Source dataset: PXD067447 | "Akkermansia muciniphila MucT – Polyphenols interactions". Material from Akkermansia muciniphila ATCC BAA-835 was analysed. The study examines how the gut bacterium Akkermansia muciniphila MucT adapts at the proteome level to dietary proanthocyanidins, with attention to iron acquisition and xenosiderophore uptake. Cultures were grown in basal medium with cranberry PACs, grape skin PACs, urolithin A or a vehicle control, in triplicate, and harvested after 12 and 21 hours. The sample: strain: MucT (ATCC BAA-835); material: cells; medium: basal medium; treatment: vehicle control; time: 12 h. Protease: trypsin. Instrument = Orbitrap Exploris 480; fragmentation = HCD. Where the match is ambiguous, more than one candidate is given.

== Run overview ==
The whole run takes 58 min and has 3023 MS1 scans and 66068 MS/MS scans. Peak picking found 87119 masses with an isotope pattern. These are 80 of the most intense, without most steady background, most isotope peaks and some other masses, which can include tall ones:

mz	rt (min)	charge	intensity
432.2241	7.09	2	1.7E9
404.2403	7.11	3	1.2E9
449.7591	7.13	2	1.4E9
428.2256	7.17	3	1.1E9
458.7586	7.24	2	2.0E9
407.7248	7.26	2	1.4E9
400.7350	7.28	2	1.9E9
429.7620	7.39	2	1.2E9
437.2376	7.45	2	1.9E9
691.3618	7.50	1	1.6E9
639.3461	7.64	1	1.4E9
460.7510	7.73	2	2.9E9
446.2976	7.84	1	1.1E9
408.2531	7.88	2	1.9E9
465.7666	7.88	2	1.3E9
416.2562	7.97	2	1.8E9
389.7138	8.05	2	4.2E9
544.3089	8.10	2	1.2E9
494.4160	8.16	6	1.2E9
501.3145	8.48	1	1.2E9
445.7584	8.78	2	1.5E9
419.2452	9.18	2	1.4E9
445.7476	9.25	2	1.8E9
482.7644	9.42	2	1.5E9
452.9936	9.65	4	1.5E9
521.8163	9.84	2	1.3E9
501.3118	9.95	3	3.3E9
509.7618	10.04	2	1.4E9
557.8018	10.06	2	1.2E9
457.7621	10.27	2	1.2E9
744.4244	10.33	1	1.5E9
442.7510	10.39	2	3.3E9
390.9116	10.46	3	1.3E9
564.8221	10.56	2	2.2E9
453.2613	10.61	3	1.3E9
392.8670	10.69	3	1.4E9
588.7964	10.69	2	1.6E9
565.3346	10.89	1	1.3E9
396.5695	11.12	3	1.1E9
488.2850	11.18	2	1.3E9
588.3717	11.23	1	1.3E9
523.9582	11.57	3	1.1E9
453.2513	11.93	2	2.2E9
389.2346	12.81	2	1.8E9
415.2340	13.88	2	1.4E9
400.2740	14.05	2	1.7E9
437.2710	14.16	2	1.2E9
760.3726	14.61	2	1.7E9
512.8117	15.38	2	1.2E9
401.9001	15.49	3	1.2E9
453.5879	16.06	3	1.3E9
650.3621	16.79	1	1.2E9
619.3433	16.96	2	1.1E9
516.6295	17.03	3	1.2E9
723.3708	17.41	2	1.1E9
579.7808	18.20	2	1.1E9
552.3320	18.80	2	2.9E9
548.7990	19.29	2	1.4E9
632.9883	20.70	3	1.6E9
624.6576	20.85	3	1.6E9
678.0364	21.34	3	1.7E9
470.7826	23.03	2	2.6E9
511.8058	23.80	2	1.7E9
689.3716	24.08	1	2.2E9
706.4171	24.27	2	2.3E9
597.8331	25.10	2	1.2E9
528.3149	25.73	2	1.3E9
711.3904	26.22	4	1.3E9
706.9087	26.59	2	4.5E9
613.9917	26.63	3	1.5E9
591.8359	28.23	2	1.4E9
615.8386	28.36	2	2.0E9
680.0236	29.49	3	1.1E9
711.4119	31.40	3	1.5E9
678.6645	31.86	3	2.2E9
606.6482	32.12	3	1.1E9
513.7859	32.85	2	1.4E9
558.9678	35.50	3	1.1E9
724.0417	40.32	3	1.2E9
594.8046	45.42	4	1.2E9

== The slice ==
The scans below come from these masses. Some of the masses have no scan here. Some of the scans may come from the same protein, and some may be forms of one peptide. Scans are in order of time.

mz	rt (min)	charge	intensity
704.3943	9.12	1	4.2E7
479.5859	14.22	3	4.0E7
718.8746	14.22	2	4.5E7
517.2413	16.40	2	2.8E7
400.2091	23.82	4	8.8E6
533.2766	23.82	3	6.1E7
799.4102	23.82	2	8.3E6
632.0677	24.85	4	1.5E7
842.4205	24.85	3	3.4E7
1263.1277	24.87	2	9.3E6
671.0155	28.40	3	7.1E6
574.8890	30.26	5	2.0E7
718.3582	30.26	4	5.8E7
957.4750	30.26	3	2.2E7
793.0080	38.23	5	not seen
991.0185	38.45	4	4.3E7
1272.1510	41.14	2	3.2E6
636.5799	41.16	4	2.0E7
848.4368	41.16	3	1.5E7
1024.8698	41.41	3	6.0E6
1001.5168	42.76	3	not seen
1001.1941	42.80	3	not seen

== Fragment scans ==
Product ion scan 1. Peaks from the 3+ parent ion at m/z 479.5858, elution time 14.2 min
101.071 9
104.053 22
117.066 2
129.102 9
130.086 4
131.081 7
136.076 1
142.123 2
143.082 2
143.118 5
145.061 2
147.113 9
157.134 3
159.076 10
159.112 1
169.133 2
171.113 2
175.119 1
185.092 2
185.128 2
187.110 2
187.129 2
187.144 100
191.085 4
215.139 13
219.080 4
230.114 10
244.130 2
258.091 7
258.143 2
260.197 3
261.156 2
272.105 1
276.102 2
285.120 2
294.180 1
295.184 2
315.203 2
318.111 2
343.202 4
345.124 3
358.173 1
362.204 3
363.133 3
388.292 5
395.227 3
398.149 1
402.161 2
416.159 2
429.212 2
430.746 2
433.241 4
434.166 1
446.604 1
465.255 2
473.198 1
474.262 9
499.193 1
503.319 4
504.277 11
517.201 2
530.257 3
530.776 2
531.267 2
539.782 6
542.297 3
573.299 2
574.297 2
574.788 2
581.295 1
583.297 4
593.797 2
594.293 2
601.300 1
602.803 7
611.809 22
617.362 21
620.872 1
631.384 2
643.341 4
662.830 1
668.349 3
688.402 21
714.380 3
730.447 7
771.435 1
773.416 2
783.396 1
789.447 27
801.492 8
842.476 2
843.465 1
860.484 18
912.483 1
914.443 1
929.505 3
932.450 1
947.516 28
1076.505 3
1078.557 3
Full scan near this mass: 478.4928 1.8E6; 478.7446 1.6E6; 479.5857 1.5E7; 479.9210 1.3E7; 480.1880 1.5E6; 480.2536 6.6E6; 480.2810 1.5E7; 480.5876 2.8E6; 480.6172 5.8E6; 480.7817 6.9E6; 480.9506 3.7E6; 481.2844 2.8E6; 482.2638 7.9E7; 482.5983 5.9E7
Labelled peaks:
  147.113 y1 +K
  260.197 y2 +I
  388.292 y3 +K
  503.319 y4 +D
  631.384 y5 +Q
  688.402 y6 +G
  789.447 y7 +T
  395.227 y7++
  860.484 y8 +A
  430.746 y8++
  947.516 y9 +S
  474.262 y9++
  1078.557 y10 +M
  539.782 y10++
  583.297 y11++ +S
  611.809 y12++ +G
  668.349 y13++ +L
  215.139 b2 +TL
  129.102 y1-H2O
  130.086 y1-NH3
  771.435 y7-H2O
  842.476 y8-H2O
  843.465 y8-NH3
  929.505 y9-H2O
  465.255 y9-H2O++
  530.776 y10-H2O++
  531.267 y10-NH3++
  574.297 y11-H2O++
  574.788 y11-NH3++
  602.803 y12-H2O++
  187.144 a2
  117.066 internal GS-CO
  131.081 internal SA-CO
  143.118 internal LG-CO
  145.061 internal GS
  159.076 internal SA
  171.113 internal LG
  191.085 internal SM-CO
  219.080 internal SM
  230.114 internal ATG
  244.130 internal DK
  258.091 internal GSM-H2O
  258.143 internal LGS
  276.102 internal GSM
  358.173 internal ATGQ
  363.133 internal GSMS
  402.161 internal TGQD
  429.212 internal GQDK
  101.071 Imm-Q
  104.053 Imm-M
Best match: TLGSMSATGQDKIK (prob. 0.99)
Protein: Acetylornithine and succinylornithine aminotransferase (Amuc_0872, B2UQH0)

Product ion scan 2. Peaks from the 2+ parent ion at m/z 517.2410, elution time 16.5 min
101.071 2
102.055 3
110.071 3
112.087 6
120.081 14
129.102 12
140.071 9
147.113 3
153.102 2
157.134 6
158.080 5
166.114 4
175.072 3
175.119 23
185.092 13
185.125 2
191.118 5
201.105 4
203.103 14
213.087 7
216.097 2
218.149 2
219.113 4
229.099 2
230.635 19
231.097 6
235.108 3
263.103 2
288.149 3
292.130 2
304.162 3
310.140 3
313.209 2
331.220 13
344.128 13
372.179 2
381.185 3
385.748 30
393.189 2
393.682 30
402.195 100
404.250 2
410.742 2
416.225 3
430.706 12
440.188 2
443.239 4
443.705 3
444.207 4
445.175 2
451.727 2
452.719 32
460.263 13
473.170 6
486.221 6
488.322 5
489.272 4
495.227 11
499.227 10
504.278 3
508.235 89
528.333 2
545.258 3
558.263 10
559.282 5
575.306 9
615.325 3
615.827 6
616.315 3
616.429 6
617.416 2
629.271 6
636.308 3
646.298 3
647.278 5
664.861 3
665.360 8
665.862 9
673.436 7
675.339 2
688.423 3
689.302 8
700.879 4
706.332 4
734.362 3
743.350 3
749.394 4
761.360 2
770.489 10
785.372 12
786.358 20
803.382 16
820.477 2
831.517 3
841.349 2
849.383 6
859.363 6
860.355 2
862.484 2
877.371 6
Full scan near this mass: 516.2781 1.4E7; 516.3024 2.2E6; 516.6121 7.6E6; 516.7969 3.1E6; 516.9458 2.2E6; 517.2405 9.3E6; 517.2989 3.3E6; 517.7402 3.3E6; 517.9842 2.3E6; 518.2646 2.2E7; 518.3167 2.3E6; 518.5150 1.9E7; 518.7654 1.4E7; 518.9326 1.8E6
Labelled peaks:
  175.119 y1 +R
  304.162 y2 +E
  460.263 y3 +R
  445.175 b4
  859.363 b7 +ERE
  443.239 y3-NH3
  841.349 b7-H2O
  508.235 precursor-H2O++
  102.055 Imm-E
  112.087 Imm-R-NH3
Best match: MSPEERER (prob. 0.65); alternatively anything else (prob. 0.35)
Protein: Uncharacterized protein (CXU22_12190, A0A2N8HBX0), if the peptide is right

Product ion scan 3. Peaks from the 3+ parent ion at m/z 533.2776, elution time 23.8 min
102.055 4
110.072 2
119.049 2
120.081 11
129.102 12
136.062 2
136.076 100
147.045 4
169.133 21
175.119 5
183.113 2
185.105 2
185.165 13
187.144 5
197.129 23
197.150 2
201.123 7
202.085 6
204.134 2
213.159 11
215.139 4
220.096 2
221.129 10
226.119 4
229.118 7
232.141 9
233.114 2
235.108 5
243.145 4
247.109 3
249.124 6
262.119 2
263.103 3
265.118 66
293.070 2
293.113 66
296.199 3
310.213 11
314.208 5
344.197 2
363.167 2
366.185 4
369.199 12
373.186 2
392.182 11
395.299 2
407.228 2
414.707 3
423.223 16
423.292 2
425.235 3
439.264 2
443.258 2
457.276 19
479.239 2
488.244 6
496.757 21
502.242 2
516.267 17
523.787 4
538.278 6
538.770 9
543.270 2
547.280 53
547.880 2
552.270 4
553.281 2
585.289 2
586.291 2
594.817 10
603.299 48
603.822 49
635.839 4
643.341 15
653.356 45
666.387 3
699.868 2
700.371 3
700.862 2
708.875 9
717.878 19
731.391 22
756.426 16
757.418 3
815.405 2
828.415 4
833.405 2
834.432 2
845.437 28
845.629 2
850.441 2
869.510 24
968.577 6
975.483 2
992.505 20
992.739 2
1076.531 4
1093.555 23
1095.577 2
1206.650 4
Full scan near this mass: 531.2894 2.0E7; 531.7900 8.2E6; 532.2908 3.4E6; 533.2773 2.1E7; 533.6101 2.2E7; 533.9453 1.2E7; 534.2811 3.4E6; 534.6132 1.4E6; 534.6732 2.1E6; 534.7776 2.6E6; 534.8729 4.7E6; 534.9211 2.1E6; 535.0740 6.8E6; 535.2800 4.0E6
Labelled peaks:
  175.119 y1 +R
  232.141 y2 +G
  369.199 y3 +H
  185.105 y3++
  516.267 y4 +F
  603.299 y5 +S
  731.391 y6 +K
  845.437 y7 +N
  423.223 y7++
  992.505 y8 +F
  496.757 y8++
  1093.555 y9 +T
  547.280 y9++
  603.822 y10++ +L
  653.356 y11++ +V
  717.878 y12++ +E
  293.113 b2 +YE
  392.182 b3 +V
  585.289 y5-H2O
  828.415 y7-NH3
  414.707 y7-NH3++
  975.483 y8-NH3
  488.244 y8-NH3++
  1076.531 y9-NH3
  538.278 y9-H2O++
  538.770 y9-NH3++
  594.817 y10-H2O++
  708.875 y12-H2O++
  265.118 a2
  185.165 internal VL-CO
  187.144 internal LT-CO
  197.129 internal LT-H2O
  201.123 internal EV-CO
  213.159 internal VL
  215.139 internal LT
  221.129 internal TF-CO
  229.118 internal EV
  235.108 internal SF
  243.145 internal NK
  249.124 internal TF
  262.119 internal FN
  296.199 internal VLT-H2O
  314.208 internal VLT
  363.167 internal TFN
  102.055 Imm-E
  110.072 Imm-H
  120.081 Imm-F
  136.076 Imm-Y
Best match: YEVLTFNKSFHGR (prob. 0.99)
Protein: Acetylornithine and succinylornithine aminotransferase (Amuc_0872, B2UQH0)

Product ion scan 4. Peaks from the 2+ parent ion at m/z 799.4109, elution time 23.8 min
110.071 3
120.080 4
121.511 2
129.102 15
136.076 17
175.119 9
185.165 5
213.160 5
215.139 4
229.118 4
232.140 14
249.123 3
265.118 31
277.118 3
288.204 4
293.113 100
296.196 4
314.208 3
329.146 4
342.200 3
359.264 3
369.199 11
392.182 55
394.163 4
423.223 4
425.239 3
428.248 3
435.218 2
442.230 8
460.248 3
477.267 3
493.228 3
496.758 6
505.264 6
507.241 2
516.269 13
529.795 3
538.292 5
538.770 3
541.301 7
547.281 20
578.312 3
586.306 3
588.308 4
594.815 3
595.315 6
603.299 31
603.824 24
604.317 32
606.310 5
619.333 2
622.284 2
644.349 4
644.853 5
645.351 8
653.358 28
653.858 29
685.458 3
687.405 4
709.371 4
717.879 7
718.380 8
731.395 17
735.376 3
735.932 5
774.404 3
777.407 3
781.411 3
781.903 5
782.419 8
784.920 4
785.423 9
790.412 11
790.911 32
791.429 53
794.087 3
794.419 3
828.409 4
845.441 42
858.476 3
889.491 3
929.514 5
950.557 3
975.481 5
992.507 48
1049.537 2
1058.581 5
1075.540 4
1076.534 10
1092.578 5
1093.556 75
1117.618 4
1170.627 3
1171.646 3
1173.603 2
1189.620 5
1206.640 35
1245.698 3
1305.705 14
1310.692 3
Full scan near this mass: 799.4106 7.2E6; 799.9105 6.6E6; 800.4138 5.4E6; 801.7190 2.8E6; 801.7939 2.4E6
Same neutral mass as scan 3, at another charge and at about the same time. The peaks in common include that scan's y7++, y8, y8++, y9, y9++, y10++, y11++ and y12++.
Labelled peaks:
  175.119 y1 +R
  232.140 y2 +G
  369.199 y3 +H
  516.269 y4 +F
  603.299 y5 +S
  731.395 y6 +K
  845.441 y7 +N
  423.223 y7++
  992.507 y8 +F
  496.758 y8++
  1093.556 y9 +T
  547.281 y9++
  1206.640 y10 +L
  603.824 y10++
  1305.705 y11 +V
  653.358 y11++
  717.879 y12++ +E
  293.113 b2 +YE
  392.182 b3 +V
  505.264 b4 +L
  606.310 b5 +T
  828.409 y7-NH3
  975.481 y8-NH3
  1075.540 y9-H2O
  1076.534 y9-NH3
  538.770 y9-NH3++
  1189.620 y10-NH3
  594.815 y10-H2O++
  595.315 y10-NH3++
  644.349 y11-H2O++
  709.371 y12-NH3++
  588.308 b5-H2O
  735.376 b6-H2O
  265.118 a2
  790.412 precursor-H2O++
  185.165 internal VL-CO
  213.160 internal VL
  215.139 internal LT
  229.118 internal EV
  249.123 internal TF
  296.196 internal VLT-H2O
  314.208 internal VLT
  342.200 internal EVL
  110.071 Imm-H
  120.080 Imm-F
  136.076 Imm-Y
  644.853 y11-H2O++ isotope
  645.351 y11-H2O++ 2nd isotope
  653.858 y11++ isotope
  718.380 y12++ isotope
Best match: YEVLTFNKSFHGR (prob. 0.99)
Protein: Acetylornithine and succinylornithine aminotransferase (Amuc_0872, B2UQH0)

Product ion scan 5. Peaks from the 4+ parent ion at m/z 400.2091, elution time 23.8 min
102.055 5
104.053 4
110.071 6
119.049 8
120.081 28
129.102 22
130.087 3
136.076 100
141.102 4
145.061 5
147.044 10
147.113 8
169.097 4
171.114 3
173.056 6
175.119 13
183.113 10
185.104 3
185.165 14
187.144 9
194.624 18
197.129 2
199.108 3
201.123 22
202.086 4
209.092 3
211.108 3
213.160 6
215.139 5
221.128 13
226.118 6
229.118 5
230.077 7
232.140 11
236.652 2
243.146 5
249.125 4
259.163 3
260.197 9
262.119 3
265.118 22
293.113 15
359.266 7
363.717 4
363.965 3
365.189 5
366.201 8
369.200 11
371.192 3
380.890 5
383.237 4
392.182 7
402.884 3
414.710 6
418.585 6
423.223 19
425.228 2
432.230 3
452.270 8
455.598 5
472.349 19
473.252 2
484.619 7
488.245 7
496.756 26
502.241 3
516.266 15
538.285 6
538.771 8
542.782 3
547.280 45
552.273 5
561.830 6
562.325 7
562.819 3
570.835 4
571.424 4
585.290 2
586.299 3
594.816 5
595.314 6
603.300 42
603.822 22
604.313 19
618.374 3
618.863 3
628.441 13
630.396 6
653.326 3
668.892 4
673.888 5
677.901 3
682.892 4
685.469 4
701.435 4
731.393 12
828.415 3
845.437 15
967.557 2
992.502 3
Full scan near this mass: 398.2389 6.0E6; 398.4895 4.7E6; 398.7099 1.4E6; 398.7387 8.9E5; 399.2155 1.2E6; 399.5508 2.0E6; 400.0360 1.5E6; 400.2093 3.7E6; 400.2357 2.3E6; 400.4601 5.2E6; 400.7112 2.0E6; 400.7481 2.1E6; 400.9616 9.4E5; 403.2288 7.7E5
The same neutral mass as scan 4, at another charge and at about the same time. The peaks in common include that scan's y5, y6, y7, y7++, y8, y8++, y9++ and y10++.
Labelled peaks:
  175.119 y1 +R
  232.140 y2 +G
  369.200 y3 +H
  185.104 y3++
  516.266 y4 +F
  603.300 y5 +S
  731.393 y6 +K
  366.201 y6++
  845.437 y7 +N
  423.223 y7++
  992.502 y8 +F
  496.756 y8++
  547.280 y9++ +T
  365.189 y9+++
  603.822 y10++ +L
  402.884 y10+++
  293.113 b2 +YE
  392.182 b3 +V
  585.290 y5-H2O
  828.415 y7-NH3
  414.710 y7-NH3++
  488.245 y8-NH3++
  538.771 y9-NH3++
  594.816 y10-H2O++
  595.314 y10-NH3++
  265.118 a2
  185.165 internal VL-CO
  187.144 internal LT-CO
  197.129 internal LT-H2O
  201.123 internal EV-CO
  211.108 internal EV-H2O
  213.160 internal VL
  215.139 internal LT
  221.128 internal TF-CO
  229.118 internal EV
  243.146 internal NK
  249.125 internal TF
  262.119 internal FN
  102.055 Imm-E
  110.071 Imm-H
  120.081 Imm-F
  136.076 Imm-Y
Best match: YEVLTFNKSFHGR (prob. 0.99)
Protein: Acetylornithine and succinylornithine aminotransferase (Amuc_0872, B2UQH0)
Probably co-isolated: DGGVLVLK, charge 2, m/z 400.75; its peaks: y1 147.113, b2 173.056, b3 230.077, y2 260.197, y3 359.266, y4 472.349, y6 628.441

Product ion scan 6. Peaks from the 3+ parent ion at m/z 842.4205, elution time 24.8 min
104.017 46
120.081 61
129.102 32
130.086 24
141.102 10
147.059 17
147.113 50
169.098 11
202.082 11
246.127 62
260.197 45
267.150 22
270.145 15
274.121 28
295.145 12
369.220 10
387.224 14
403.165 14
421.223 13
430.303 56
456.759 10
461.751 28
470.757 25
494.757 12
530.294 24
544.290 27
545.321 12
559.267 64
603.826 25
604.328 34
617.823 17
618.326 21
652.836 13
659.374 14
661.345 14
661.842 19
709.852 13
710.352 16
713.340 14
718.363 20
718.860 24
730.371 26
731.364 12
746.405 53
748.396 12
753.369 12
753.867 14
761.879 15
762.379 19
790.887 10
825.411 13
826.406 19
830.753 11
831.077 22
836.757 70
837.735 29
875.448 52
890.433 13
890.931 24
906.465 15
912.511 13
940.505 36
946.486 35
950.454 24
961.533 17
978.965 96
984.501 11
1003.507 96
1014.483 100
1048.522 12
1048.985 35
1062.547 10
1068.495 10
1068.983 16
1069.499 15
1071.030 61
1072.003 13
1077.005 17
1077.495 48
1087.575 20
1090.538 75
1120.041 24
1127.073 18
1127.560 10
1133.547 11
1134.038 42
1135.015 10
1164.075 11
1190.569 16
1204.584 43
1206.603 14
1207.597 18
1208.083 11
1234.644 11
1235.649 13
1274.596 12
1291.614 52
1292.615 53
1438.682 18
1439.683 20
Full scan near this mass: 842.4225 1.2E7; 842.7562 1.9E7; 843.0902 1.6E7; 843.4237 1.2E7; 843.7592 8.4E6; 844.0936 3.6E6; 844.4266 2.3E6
Labelled peaks:
  147.113 y1 +K
  260.197 y2 +I
  430.303 y4 +GL
  659.374 y6 +ND
  746.405 y7 +S
  875.448 y8 +E
  946.486 y9 +A
  1003.507 y10 +G
  1090.538 y11 +S
  1204.584 y12 +N
  1291.614 y13 +S
  1438.682 y14 +F
  274.121 b2 +C(pam)V
  403.165 b3 +E
  559.267 b4 +R
  713.340 b6 +PG
  421.223 b7++ +K
  940.505 b8 +V
  470.757 b8++
  1087.575 b9 +F
  544.290 b9++
  1234.644 b10 +F
  617.823 b10++
  661.345 b11++ +S
  718.363 b12++ +N
  761.879 b13++ +S
  890.433 b16++ +GAE
  129.102 y1-H2O
  130.086 y1-NH3
  1274.596 y13-NH3
  461.751 b8-H2O++
  709.852 b12-NH3++
  753.369 b13-NH3++
  147.059 a1
  246.127 a2
  912.511 a8
  202.082 internal SN
  267.150 internal FF-CO
  295.145 internal FF
  120.081 Imm-F
  618.326 b10++ isotope
  661.842 b11++ isotope
  710.352 b12-NH3++ isotope
  718.860 b12++ isotope
  753.867 b13-NH3++ isotope
  762.379 b13++ isotope
  890.931 b16++ isotope
  1235.649 b10 isotope
  1292.615 y13 isotope
  1439.683 y14 isotope
Best match: C(pam)VERPGKVFFSNSGAESNDGLIK (prob. 0.70); alternatively anything else (prob. 0.30)
Protein: Acetylornithine and succinylornithine aminotransferase (Amuc_0872, B2UQH0), if the peptide is right

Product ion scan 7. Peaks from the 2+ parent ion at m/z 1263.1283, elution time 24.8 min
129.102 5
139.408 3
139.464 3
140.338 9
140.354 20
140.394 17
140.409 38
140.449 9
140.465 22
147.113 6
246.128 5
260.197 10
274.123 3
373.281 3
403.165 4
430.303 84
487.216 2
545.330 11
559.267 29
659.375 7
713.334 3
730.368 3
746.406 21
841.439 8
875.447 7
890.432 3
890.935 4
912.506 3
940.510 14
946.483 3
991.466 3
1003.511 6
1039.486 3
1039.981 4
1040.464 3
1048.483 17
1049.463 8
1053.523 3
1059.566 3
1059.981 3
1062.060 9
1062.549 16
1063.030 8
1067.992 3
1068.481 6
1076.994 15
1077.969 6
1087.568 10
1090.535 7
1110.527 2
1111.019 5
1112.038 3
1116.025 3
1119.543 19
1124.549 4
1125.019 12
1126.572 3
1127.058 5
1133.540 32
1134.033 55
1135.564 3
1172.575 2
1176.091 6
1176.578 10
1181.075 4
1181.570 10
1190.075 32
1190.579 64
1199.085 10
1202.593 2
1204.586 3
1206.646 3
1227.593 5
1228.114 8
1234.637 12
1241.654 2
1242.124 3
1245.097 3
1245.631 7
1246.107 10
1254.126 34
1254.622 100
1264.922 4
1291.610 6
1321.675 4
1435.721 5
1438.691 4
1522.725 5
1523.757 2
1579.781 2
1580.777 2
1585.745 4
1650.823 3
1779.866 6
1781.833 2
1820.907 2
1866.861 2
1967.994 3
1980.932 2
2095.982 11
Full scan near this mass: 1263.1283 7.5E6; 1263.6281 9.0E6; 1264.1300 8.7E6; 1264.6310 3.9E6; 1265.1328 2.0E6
Labelled peaks:
  147.113 y1 +K
  260.197 y2 +I
  373.281 y3 +L
  430.303 y4 +G
  545.330 y5 +D
  659.375 y6 +N
  746.406 y7 +S
  875.447 y8 +E
  946.483 y9 +A
  1003.511 y10 +G
  1090.535 y11 +S
  1204.586 y12 +N
  1291.610 y13 +S
  1438.691 y14 +F
  1585.745 y15 +F
  1062.060 y20++
  1126.572 y21++ +E
  1176.091 y22++ +V
  274.123 b2 +C(pam)V
  403.165 b3 +E
  559.267 b4 +R
  713.334 b6 +PG
  841.439 b7 +K
  940.510 b8 +V
  1087.568 b9 +F
  1234.637 b10 +F
  1321.675 b11 +S
  1435.721 b12 +N
  1522.725 b13 +S
  1579.781 b14 +G
  1650.823 b15 +A
  1779.866 b16 +E
  890.432 b16++
  1866.861 b17 +S
  1980.932 b18 +N
  2095.982 b19 +D
  1048.483 b19++
  1076.994 b20++ +G
  1133.540 b21++ +L
  1190.075 b22++ +I
  129.102 y1-H2O
  1053.523 y20-NH3++
  1039.486 b19-H2O++
  1039.981 b19-NH3++
  1067.992 b20-H2O++
  1068.481 b20-NH3++
  1124.549 b21-H2O++
  1125.019 b21-NH3++
  1181.075 b22-H2O++
  1181.570 b22-NH3++
  246.128 a2
  912.506 a8
  1206.646 a10
  1254.126 precursor-H2O++
  1254.622 precursor-NH3++
  890.935 b16++ isotope
  1134.033 b21++ isotope
  1190.579 b22++ isotope
  1580.777 b14 isotope
Best match: C(pam)VERPGKVFFSNSGAESNDGLIK (prob. 0.90)
Protein: Acetylornithine and succinylornithine aminotransferase (Amuc_0872, B2UQH0)

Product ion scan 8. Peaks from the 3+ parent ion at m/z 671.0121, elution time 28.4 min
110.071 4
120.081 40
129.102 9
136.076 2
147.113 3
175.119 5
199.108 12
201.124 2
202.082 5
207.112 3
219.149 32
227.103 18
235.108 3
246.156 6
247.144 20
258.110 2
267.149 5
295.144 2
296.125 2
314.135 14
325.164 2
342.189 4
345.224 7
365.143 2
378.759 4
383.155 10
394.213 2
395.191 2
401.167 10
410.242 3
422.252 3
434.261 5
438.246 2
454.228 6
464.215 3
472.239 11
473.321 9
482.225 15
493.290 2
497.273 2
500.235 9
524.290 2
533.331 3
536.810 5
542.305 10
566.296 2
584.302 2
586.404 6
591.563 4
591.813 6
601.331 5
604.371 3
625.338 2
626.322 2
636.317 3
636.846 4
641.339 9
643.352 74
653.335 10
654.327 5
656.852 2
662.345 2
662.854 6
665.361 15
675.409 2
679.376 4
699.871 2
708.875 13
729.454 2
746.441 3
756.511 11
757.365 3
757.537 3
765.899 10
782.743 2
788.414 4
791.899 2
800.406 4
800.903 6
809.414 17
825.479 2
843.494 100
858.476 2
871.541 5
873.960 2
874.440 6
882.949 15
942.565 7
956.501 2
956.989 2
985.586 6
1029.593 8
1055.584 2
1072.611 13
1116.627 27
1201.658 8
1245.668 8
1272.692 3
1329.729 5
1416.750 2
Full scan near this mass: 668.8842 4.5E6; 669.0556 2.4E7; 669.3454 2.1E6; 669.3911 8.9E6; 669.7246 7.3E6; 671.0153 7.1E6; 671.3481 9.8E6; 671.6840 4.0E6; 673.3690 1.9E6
Labelled peaks:
  175.119 y1 +R
  246.156 y2 +A
  345.224 y3 +V
  473.321 y4 +K
  586.404 y5 +I
  756.511 y7 +GL
  378.759 y7++
  871.541 y8 +D
  985.586 y9 +N
  493.290 y9++
  1072.611 y10 +S
  536.810 y10++
  1201.658 y11 +E
  601.331 y11++
  1272.692 y12 +A
  636.846 y12++
  665.361 y13++ +G
  1416.750 y14 +S
  708.875 y14++
  765.899 y15++ +N
  809.414 y16++ +S
  882.949 y17++ +F
  247.144 b2 +VF
  394.213 b3 +F
  1055.584 y10-NH3
  656.852 y13-NH3++
  699.871 y14-H2O++
  800.406 y16-H2O++
  800.903 y16-NH3++
  874.440 b17-H2O++
  219.149 a2
  258.110 internal GAE
  120.081 Imm-F
Best match: VFFSNSGAESNDGLIKVAR (prob. 0.99)
Protein: Acetylornithine and succinylornithine aminotransferase (Amuc_0872, B2UQH0)

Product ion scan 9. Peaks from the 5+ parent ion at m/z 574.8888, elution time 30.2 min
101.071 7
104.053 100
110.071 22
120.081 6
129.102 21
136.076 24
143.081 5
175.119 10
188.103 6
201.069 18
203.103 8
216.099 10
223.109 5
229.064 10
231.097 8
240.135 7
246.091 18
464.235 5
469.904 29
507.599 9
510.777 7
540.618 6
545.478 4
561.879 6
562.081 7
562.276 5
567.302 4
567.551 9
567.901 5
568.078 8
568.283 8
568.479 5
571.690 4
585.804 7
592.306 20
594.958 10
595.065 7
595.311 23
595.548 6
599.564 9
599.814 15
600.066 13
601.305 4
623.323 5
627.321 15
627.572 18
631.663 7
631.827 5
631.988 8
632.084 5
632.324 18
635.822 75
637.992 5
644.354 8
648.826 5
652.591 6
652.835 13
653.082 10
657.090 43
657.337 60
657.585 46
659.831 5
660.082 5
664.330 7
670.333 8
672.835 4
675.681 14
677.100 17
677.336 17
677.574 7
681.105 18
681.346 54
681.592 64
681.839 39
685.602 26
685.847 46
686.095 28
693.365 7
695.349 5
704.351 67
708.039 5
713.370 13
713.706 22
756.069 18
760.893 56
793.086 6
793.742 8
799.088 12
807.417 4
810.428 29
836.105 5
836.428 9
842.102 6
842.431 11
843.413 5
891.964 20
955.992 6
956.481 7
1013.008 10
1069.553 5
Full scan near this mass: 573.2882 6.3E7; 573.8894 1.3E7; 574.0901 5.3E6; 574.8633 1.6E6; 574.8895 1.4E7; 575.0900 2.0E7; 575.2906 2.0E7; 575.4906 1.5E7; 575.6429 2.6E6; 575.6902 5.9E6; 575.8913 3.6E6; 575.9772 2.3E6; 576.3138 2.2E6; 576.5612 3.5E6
Labelled peaks:
  175.119 y1 +R
  644.354 y6
  807.417 y7 +Y
  510.777 y9++ +GR
  592.306 y10++ +Y
  635.822 y11++ +S
  704.351 y12++ +H
  469.904 y12+++
  760.893 y13++ +L
  507.599 y13+++
  810.428 y14++ +V
  540.618 y14+++
  891.964 y15++ +Y
  955.992 y16++ +Q
  1013.008 y17++ +N
  675.681 y17+++
  1069.553 y18++ +L
  713.370 y18+++
  756.069 y19+++ +K
  799.088 y20+++ +E
  842.102 y21+++ +E
  246.091 b2 +MN
  695.349 y12-H2O++
  229.064 b2-NH3
  101.071 Imm-Q
  104.053 Imm-M
  110.071 Imm-H
  136.076 Imm-Y
  713.706 y18+++ isotope
  842.431 y21+++ isotope
Best match: MNTEEKLNQYVLHSYGRYPMAAVR (prob. 0.99)
Protein: Acetylornithine and succinylornithine aminotransferase (Amuc_0872, B2UQH0)

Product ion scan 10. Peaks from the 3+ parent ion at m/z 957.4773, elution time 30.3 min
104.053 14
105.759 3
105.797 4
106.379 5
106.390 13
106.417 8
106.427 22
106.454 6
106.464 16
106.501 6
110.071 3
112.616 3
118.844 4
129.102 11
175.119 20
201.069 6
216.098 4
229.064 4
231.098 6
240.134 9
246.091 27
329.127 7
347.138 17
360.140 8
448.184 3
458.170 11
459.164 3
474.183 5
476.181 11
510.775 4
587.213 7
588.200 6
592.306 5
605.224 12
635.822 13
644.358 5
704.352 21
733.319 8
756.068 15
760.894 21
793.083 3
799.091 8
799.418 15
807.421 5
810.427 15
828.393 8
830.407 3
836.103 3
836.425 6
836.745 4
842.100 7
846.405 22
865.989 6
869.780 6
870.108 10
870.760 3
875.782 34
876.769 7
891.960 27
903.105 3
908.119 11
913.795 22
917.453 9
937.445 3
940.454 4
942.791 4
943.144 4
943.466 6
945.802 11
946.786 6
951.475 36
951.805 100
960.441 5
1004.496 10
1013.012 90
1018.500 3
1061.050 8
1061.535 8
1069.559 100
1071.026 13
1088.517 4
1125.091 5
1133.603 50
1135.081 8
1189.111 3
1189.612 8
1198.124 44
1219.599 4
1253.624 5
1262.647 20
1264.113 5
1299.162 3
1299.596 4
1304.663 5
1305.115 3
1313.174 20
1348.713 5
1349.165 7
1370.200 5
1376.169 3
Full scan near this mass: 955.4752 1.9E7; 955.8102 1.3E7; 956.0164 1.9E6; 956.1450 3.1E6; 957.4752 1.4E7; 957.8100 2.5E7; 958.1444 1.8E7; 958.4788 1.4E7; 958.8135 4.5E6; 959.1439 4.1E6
Same neutral mass as scan 9, at another charge and at about the same time. The peaks in common include scan 9's y11++, y12++, y13++, y14++, y15++, y17++, y18++ and y21+++.
Labelled peaks:
  175.119 y1 +R
  644.358 y6
  807.421 y7 +Y
  510.775 y9++ +GR
  592.306 y10++ +Y
  635.822 y11++ +S
  704.352 y12++ +H
  760.894 y13++ +L
  810.427 y14++ +V
  891.960 y15++ +Y
  1013.012 y17++ +NQ
  1069.559 y18++ +L
  1133.603 y19++ +K
  1198.124 y20++ +E
  1262.647 y21++ +E
  842.100 y21+++
  1313.174 y22++ +T
  875.782 y22+++
  1370.200 y23++ +N
  913.795 y23+++
  246.091 b2 +MN
  347.138 b3 +T
  476.181 b4 +E
  605.224 b5 +E
  733.319 b6 +K
  846.405 b7 +L
  960.441 b8 +N
  1004.496 y17-NH3++
  1061.050 y18-NH3++
  1125.091 y19-NH3++
  1189.111 y20-H2O++
  1189.612 y20-NH3++
  1304.663 y22-NH3++
  229.064 b2-NH3
  329.127 b3-H2O
  458.170 b4-H2O
  587.213 b5-H2O
  588.200 b5-NH3
  828.393 b7-H2O
  448.184 a4
  951.475 precursor-H2O+++
  951.805 precursor-NH3+++
  216.098 internal NT
  231.098 internal TE
  360.140 internal TEE
  474.183 internal NTEE
  104.053 Imm-M
  110.071 Imm-H
Best match: MNTEEKLNQYVLHSYGRYPMAAVR (prob. 0.99)
Protein: Acetylornithine and succinylornithine aminotransferase (Amuc_0872, B2UQH0)

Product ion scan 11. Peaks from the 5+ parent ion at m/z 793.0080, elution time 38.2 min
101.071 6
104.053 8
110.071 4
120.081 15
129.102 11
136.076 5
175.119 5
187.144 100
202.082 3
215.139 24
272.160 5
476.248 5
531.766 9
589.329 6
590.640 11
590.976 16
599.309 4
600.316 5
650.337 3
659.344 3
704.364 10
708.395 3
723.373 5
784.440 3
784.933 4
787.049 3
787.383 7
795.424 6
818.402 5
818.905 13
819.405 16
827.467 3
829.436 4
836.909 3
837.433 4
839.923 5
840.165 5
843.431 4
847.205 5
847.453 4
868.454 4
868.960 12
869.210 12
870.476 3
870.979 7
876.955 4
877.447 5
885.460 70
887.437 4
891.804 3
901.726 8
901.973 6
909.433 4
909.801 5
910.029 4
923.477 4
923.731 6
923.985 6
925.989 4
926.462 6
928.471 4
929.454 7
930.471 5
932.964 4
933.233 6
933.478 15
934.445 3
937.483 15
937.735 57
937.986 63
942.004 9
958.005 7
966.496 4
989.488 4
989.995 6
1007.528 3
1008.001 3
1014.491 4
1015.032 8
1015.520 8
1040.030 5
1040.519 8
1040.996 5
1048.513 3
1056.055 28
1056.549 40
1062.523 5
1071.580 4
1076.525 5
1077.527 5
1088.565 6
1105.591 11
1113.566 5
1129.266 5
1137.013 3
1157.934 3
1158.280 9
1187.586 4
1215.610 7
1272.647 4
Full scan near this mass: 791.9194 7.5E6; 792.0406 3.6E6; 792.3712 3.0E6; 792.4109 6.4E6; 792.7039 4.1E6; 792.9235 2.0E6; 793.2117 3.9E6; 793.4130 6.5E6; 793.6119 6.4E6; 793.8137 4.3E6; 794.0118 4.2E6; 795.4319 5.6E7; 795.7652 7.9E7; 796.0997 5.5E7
Labelled peaks:
  175.119 y1 +R
  476.248 y4 +ETA
  589.329 y5 +L
  704.364 y6 +D
  818.402 y7 +N
  1062.523 y9 +PF
  531.766 y9++
  885.460 y15++
  590.640 y15+++
  942.004 y16++ +L
  1007.528 y17++ +M
  1056.055 y18++ +P
  1113.566 y19++ +D
  1215.610 y21++ +GF
  1071.580 y28+++
  1157.934 y31+++ +SAT
  215.139 b2 +TL
  272.160 b3 +G
  934.445 b10
  868.454 b17++
  1040.030 b20++ +DPM
  876.955 y15-NH3++
  933.478 y16-NH3++
  1272.647 b13-H2O
  187.144 a2
  708.395 internal PGFRHL
  101.071 Imm-Q
  104.053 Imm-M
  110.071 Imm-H
  120.081 Imm-F
  590.976 y15+++ isotope
  1056.549 y18++ isotope
Best match: TLGSMSATGQDKIKIGFDPMLPGFRHLPFNDLETAR (prob. 0.90)
Protein: Acetylornithine and succinylornithine aminotransferase (Amuc_0872, B2UQH0)

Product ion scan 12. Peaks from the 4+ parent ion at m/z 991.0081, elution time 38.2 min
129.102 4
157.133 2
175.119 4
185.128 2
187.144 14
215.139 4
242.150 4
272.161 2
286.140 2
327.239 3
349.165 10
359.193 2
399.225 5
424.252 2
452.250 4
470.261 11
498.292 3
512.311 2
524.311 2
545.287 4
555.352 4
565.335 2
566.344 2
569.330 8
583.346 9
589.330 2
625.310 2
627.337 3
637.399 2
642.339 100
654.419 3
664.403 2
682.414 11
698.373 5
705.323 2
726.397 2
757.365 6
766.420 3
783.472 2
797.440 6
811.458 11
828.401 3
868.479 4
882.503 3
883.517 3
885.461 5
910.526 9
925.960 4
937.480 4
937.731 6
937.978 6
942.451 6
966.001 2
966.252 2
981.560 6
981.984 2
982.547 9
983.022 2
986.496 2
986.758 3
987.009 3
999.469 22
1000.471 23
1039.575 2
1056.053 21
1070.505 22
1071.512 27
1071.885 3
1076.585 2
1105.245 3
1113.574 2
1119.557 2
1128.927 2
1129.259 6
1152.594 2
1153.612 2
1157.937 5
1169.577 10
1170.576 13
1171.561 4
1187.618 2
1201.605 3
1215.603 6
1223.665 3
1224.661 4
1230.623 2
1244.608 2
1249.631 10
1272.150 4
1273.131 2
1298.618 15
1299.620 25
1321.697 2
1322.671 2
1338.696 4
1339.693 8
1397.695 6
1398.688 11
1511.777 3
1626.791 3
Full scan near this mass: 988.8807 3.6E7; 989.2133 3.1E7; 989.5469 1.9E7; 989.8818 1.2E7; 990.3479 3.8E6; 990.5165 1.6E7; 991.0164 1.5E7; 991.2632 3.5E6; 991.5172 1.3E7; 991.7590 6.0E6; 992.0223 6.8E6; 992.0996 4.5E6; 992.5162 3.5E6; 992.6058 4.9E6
Same neutral mass as scan 11, at another charge and at about the same time. The peaks in common include scan 11's b3, y1, y5, y15++, y18++, y19++, y21++ and y31+++.
Labelled peaks:
  175.119 y1 +R
  589.330 y5
  885.461 y15++
  1056.053 y18++ +PML
  1113.574 y19++ +D
  1215.603 y21++ +GF
  1272.150 y22++ +I
  1105.245 y29+++
  1128.927 y30+++ +A
  1157.937 y31+++ +S
  1201.605 y32+++ +M
  1230.623 y33+++ +S
  1249.631 y34+++ +G
  937.480 y34++++
  215.139 b2 +TL
  272.161 b3 +G
  359.193 b4 +S
  766.420 b15++
  925.960 b18++ +GFD
  187.144 a2
  986.496 precursor-H2O++++
  986.758 precursor-NH3++++
  937.731 y34++++ isotope
  937.978 y34++++ 2nd isotope
  987.009 precursor-NH3++++ isotope
  1129.259 y30+++ isotope
Best match: TLGSMSATGQDKIKIGFDPMLPGFRHLPFNDLETAR (prob. 0.90)
Protein: Acetylornithine and succinylornithine aminotransferase (Amuc_0872, B2UQH0)

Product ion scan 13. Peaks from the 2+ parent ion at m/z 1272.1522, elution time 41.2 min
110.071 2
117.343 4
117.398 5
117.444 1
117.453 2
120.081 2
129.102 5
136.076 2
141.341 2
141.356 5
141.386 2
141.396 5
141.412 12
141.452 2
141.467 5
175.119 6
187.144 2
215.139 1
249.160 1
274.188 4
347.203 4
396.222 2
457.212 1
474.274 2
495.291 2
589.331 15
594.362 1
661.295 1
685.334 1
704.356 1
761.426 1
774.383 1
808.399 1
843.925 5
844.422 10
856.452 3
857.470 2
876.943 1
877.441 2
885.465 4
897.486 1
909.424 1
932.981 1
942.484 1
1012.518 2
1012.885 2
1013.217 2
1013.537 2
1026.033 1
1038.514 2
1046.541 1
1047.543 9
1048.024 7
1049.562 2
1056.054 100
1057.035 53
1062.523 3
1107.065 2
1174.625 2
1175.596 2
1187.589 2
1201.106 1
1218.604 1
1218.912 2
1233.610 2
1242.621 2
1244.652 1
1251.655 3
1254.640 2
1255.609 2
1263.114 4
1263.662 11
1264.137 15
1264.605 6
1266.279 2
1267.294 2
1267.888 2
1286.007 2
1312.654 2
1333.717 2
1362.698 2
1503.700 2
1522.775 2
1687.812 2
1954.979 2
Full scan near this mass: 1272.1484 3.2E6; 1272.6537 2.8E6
Against scan 12, the neutral mass is about 1417.71 Da lighter. Recurring here: scan 12's y1, y5, y15++ and y18++.
Labelled peaks:
  175.119 y1 +R
  347.203 y3 +TA
  589.331 y5 +LE
  704.356 y6 +D
  1062.523 y9 +PFN
  1175.596 y10 +L
  1312.654 y11 +H
  885.465 y15++
  1056.054 y18++ +PML
  661.295 b6
  774.383 b7 +L
  1954.979 b17
  876.943 y15-NH3++
  932.981 y16-H2O++
  1047.543 y18-NH3++
  1026.033 b18-NH3++
  457.212 internal DPML
  110.071 Imm-H
  120.081 Imm-F
  877.441 y15-NH3++ isotope
Best match: IGFDPMLPGFRHLPFNDLETAR (prob. 0.90)
Protein: Acetylornithine and succinylornithine aminotransferase (Amuc_0872, B2UQH0)

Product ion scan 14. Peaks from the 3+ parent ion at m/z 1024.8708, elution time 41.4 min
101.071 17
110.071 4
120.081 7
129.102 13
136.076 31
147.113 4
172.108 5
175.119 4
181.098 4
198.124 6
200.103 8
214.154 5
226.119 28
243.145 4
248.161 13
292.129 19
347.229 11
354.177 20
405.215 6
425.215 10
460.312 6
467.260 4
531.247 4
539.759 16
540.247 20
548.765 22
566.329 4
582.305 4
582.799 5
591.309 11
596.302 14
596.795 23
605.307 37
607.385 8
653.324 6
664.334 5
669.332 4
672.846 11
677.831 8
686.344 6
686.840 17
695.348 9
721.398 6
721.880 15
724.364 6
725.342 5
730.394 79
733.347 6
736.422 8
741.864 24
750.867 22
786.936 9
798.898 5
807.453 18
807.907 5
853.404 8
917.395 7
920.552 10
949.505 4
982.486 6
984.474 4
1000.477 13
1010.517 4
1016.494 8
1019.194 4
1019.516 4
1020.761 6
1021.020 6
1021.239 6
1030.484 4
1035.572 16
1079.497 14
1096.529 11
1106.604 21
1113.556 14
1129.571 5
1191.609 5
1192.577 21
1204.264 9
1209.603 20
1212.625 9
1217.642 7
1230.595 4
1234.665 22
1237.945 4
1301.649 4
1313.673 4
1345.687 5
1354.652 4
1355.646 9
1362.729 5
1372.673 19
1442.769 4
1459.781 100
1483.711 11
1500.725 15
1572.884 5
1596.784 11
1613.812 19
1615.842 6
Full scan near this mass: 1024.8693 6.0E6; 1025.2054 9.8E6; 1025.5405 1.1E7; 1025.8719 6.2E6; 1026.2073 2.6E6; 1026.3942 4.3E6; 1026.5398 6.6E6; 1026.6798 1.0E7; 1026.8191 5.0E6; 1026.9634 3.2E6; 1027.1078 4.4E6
Labelled peaks:
  147.113 y1 +K
  248.161 y2 +T
  347.229 y3 +V
  460.312 y4 +I
  607.385 y5 +F
  736.422 y6 +E
  807.453 y7 +A
  920.552 y8 +L
  1035.572 y9 +D
  1106.604 y10 +A
  1234.665 y11 +Q
  1362.729 y12 +Q
  1459.781 y13 +P
  730.394 y13++
  1572.884 y14 +I
  786.936 y14++
  200.103 b2 +QA
  721.398 b7
  982.486 b9 +C(pam)S
  1096.529 b10 +N
  548.765 b10++
  1209.603 b11 +L
  605.307 b11++
  1372.673 b12 +Y
  686.840 b12++
  1500.725 b13 +Q
  750.867 b13++
  1613.812 b14 +I
  1019.516 b18++
  129.102 y1-H2O
  1217.642 y11-NH3
  1345.687 y12-NH3
  1442.769 y13-NH3
  721.880 y13-NH3++
  354.177 b4-H2O
  467.260 b5-H2O
  566.329 b6-H2O
  1079.497 b10-NH3
  539.759 b10-H2O++
  540.247 b10-NH3++
  1191.609 b11-H2O
  1192.577 b11-NH3
  596.302 b11-H2O++
  596.795 b11-NH3++
  1354.652 b12-H2O
  1355.646 b12-NH3
  677.831 b12-H2O++
  1483.711 b13-NH3
  741.864 b13-H2O++
  1596.784 b14-NH3
  798.898 b14-NH3++
  1010.517 b18-H2O++
  101.071 a1
  172.108 a2
  243.145 a3
  1019.194 precursor-NH3+++
  198.124 internal PQ-CO
  226.119 internal PQ
  292.129 internal YQ
  405.215 internal LYQ
  425.215 internal PQQA
  653.324 internal PQQADL
  110.071 Imm-H
  120.081 Imm-F
  136.076 Imm-Y
Best match: QAATLVHC(pam)SNLYQIPQQADLAEFIVTK (prob. 0.75); alternatively anything else (prob. 0.25)
Protein: Acetylornithine and succinylornithine aminotransferase (Amuc_0872, B2UQH0), if the peptide is right

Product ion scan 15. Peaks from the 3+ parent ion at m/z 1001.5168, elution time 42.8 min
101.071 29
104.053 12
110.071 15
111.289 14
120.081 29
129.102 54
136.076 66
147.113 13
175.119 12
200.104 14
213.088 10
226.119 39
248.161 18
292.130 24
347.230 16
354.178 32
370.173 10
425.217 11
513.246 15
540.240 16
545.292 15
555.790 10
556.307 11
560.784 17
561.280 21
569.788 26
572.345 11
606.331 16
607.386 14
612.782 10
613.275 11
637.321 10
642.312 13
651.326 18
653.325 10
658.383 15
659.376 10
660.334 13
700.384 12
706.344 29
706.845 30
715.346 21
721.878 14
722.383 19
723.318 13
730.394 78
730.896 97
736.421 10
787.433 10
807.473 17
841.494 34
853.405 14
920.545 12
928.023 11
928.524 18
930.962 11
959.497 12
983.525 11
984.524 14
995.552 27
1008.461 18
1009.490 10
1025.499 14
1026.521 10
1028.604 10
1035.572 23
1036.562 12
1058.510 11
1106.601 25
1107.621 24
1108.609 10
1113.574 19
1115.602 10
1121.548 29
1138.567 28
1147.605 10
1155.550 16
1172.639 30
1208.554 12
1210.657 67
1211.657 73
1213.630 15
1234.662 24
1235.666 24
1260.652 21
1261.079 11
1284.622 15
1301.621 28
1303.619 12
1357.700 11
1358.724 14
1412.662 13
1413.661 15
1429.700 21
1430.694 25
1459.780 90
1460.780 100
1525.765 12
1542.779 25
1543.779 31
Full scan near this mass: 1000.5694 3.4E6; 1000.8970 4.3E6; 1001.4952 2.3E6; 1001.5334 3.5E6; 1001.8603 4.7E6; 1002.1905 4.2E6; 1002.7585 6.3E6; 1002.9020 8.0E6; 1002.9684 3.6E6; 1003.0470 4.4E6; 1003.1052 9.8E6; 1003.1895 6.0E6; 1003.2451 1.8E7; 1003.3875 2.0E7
Labelled peaks:
  147.113 y1 +K
  248.161 y2 +T
  347.230 y3 +V
  607.386 y5 +FI
  736.421 y6 +E
  807.473 y7 +A
  920.545 y8 +L
  1035.572 y9 +D
  1106.601 y10 +A
  1234.662 y11 +Q
  1459.780 y13 +PQ
  730.394 y13++
  200.104 b2 +QA
  1025.499 b10
  513.246 b10++
  1138.567 b11 +L
  569.788 b11++
  1301.621 b12 +Y
  651.326 b12++
  1429.700 b13 +Q
  715.346 b13++
  1542.779 b14 +I
  129.102 y1-H2O
  545.292 y10-NH3++
  721.878 y13-NH3++
  1357.700 y24-NH3++
  354.178 b4-H2O
  1008.461 b10-NH3
  1121.548 b11-NH3
  560.784 b11-H2O++
  561.280 b11-NH3++
  1284.622 b12-NH3
  642.312 b12-H2O++
  1412.662 b13-NH3
  706.344 b13-H2O++
  706.845 b13-NH3++
  1525.765 b14-NH3
  101.071 a1
  226.119 internal PQ
  292.130 internal YQ
  425.217 internal PQQA
  540.240 internal PQQAD
  653.325 internal PQQADL
  110.071 Imm-H
  120.081 Imm-F
  136.076 Imm-Y
  722.383 y13-NH3++ isotope
  730.896 y13++ isotope
  1235.666 y11 isotope
  1413.661 b13-NH3 isotope
  1430.694 b13 isotope
  1460.780 y13 isotope
  1543.779 b14 isotope
Best match: QAATLVHCSNLYQIPQQADLAEFIVTK as its M+1 isotope (prob. 0.40); alternatively QAATLVHCSNLYQIPQ(deam)QADLAEFIVTK (prob. 0.20); alternatively QAATLVHCSNLYQIPQQ(deam)ADLAEFIVTK (prob. 0.20); alternatively QAATLVHCSNLYQ(deam)IPQQADLAEFIVTK (prob. 0.05)
Protein: Acetylornithine and succinylornithine aminotransferase (Amuc_0872, B2UQH0)

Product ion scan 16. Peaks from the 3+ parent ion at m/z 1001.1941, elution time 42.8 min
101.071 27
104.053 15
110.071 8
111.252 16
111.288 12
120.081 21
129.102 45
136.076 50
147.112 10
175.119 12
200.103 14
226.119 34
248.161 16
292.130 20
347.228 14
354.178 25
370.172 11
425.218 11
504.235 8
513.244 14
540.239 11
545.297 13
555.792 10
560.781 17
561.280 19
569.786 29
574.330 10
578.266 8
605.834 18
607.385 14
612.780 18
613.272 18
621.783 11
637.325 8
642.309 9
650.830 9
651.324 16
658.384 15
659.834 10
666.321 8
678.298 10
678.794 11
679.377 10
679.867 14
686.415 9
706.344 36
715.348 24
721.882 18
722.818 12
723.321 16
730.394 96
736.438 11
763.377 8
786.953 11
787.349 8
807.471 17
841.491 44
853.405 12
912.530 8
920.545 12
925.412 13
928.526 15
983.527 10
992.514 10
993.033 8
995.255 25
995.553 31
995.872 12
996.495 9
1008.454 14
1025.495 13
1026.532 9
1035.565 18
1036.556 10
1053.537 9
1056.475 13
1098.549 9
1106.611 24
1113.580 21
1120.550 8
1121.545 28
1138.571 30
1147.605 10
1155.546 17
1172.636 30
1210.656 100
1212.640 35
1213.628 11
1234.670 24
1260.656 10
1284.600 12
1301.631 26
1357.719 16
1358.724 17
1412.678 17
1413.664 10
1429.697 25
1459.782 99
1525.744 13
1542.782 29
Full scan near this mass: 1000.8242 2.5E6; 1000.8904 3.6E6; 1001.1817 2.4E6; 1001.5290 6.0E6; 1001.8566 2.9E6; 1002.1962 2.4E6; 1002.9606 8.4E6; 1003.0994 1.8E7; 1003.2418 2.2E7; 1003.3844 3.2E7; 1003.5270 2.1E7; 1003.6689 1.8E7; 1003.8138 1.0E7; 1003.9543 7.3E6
Labelled peaks:
  147.112 y1 +K
  248.161 y2 +T
  347.228 y3 +V
  607.385 y5 +FI
  736.438 y6 +E
  807.471 y7 +A
  920.545 y8 +L
  1035.565 y9 +D
  1106.611 y10 +A
  1234.670 y11 +Q
  1459.782 y13 +PQ
  730.394 y13++
  200.103 b2 +QA
  1025.495 b10
  513.244 b10++
  1138.571 b11 +L
  569.786 b11++
  1301.631 b12 +Y
  651.324 b12++
  1429.697 b13 +Q
  715.348 b13++
  1542.782 b14 +I
  129.102 y1-H2O
  545.297 y10-NH3++
  721.882 y13-NH3++
  1357.719 y24-NH3++
  354.178 b4-H2O
  1008.454 b10-NH3
  504.235 b10-H2O++
  1120.550 b11-H2O
  1121.545 b11-NH3
  560.781 b11-H2O++
  561.280 b11-NH3++
  1284.600 b12-NH3
  642.309 b12-H2O++
  1412.678 b13-NH3
  706.344 b13-H2O++
  1525.744 b14-NH3
  763.377 b14-NH3++
  101.071 a1
  226.119 internal PQ
  292.130 internal YQ
  425.218 internal PQQA
  540.239 internal PQQAD
  110.071 Imm-H
  120.081 Imm-F
  136.076 Imm-Y
Best match: QAATLVHCSNLYQIPQQADLAEFIVTK (prob. 0.90)
Protein: Acetylornithine and succinylornithine aminotransferase (Amuc_0872, B2UQH0)
Probably co-isolated: AGVSDHVMGAMVSMAAGAFPSNAPAVASAAVR, charge 3, m/z 1000.83; its peaks: y1 175.119, y6 574.330, b7 666.321, y9 841.491, y10 912.530, y13 1210.656

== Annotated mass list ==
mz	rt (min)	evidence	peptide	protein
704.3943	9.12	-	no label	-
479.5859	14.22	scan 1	TLGSMSATGQDKIK	Acetylornithine and succinylornithine aminotransferase (B2UQH0)
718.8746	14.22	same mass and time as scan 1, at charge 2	TLGSMSATGQDKIK	Acetylornithine and succinylornithine aminotransferase (B2UQH0)
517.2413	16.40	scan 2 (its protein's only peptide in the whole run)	MSPEERER (uncertain)	Uncharacterized protein (A0A2N8HBX0), if the peptide is right (rests on one peptide)
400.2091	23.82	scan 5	YEVLTFNKSFHGR	Acetylornithine and succinylornithine aminotransferase (B2UQH0)
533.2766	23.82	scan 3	YEVLTFNKSFHGR	Acetylornithine and succinylornithine aminotransferase (B2UQH0)
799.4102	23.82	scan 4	YEVLTFNKSFHGR	Acetylornithine and succinylornithine aminotransferase (B2UQH0)
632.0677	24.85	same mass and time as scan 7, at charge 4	C(pam)VERPGKVFFSNSGAESNDGLIK	Acetylornithine and succinylornithine aminotransferase (B2UQH0)
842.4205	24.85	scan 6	C(pam)VERPGKVFFSNSGAESNDGLIK (uncertain)	Acetylornithine and succinylornithine aminotransferase (B2UQH0), if the peptide is right
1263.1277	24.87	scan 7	C(pam)VERPGKVFFSNSGAESNDGLIK	Acetylornithine and succinylornithine aminotransferase (B2UQH0)
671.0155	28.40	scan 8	VFFSNSGAESNDGLIKVAR	Acetylornithine and succinylornithine aminotransferase (B2UQH0)
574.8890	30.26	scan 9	MNTEEKLNQYVLHSYGRYPMAAVR	Acetylornithine and succinylornithine aminotransferase (B2UQH0)
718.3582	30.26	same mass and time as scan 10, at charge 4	MNTEEKLNQYVLHSYGRYPMAAVR	Acetylornithine and succinylornithine aminotransferase (B2UQH0)
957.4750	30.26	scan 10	MNTEEKLNQYVLHSYGRYPMAAVR	Acetylornithine and succinylornithine aminotransferase (B2UQH0)
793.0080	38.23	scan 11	TLGSMSATGQDKIKIGFDPMLPGFRHLPFNDLETAR	Acetylornithine and succinylornithine aminotransferase (B2UQH0)
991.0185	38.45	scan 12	TLGSMSATGQDKIKIGFDPMLPGFRHLPFNDLETAR	Acetylornithine and succinylornithine aminotransferase (B2UQH0)
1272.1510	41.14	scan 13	IGFDPMLPGFRHLPFNDLETAR	Acetylornithine and succinylornithine aminotransferase (B2UQH0)
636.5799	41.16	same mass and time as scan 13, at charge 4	IGFDPMLPGFRHLPFNDLETAR	Acetylornithine and succinylornithine aminotransferase (B2UQH0)
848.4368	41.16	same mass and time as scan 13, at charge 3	IGFDPMLPGFRHLPFNDLETAR	Acetylornithine and succinylornithine aminotransferase (B2UQH0)
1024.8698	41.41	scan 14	QAATLVHC(pam)SNLYQIPQQADLAEFIVTK (uncertain)	Acetylornithine and succinylornithine aminotransferase (B2UQH0), if the peptide is right
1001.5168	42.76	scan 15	QAATLVHCSNLYQIPQQADLAEFIVTK as its M+1 isotope (modification uncertain)	Acetylornithine and succinylornithine aminotransferase (B2UQH0)
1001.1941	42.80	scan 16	QAATLVHCSNLYQIPQQADLAEFIVTK	Acetylornithine and succinylornithine aminotransferase (B2UQH0)

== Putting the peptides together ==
- Scans 1, 3, 4, 5, 7, 8, 9, 10, 11, 12, 13, 15 and 16: 8 peptides of Acetylornithine and succinylornithine aminotransferase (Amuc_0872, B2UQH0). These scans cover residues 1-24, 64-116 and 131-179 of its 418 residues. Scans 6 and 14 may belong here too.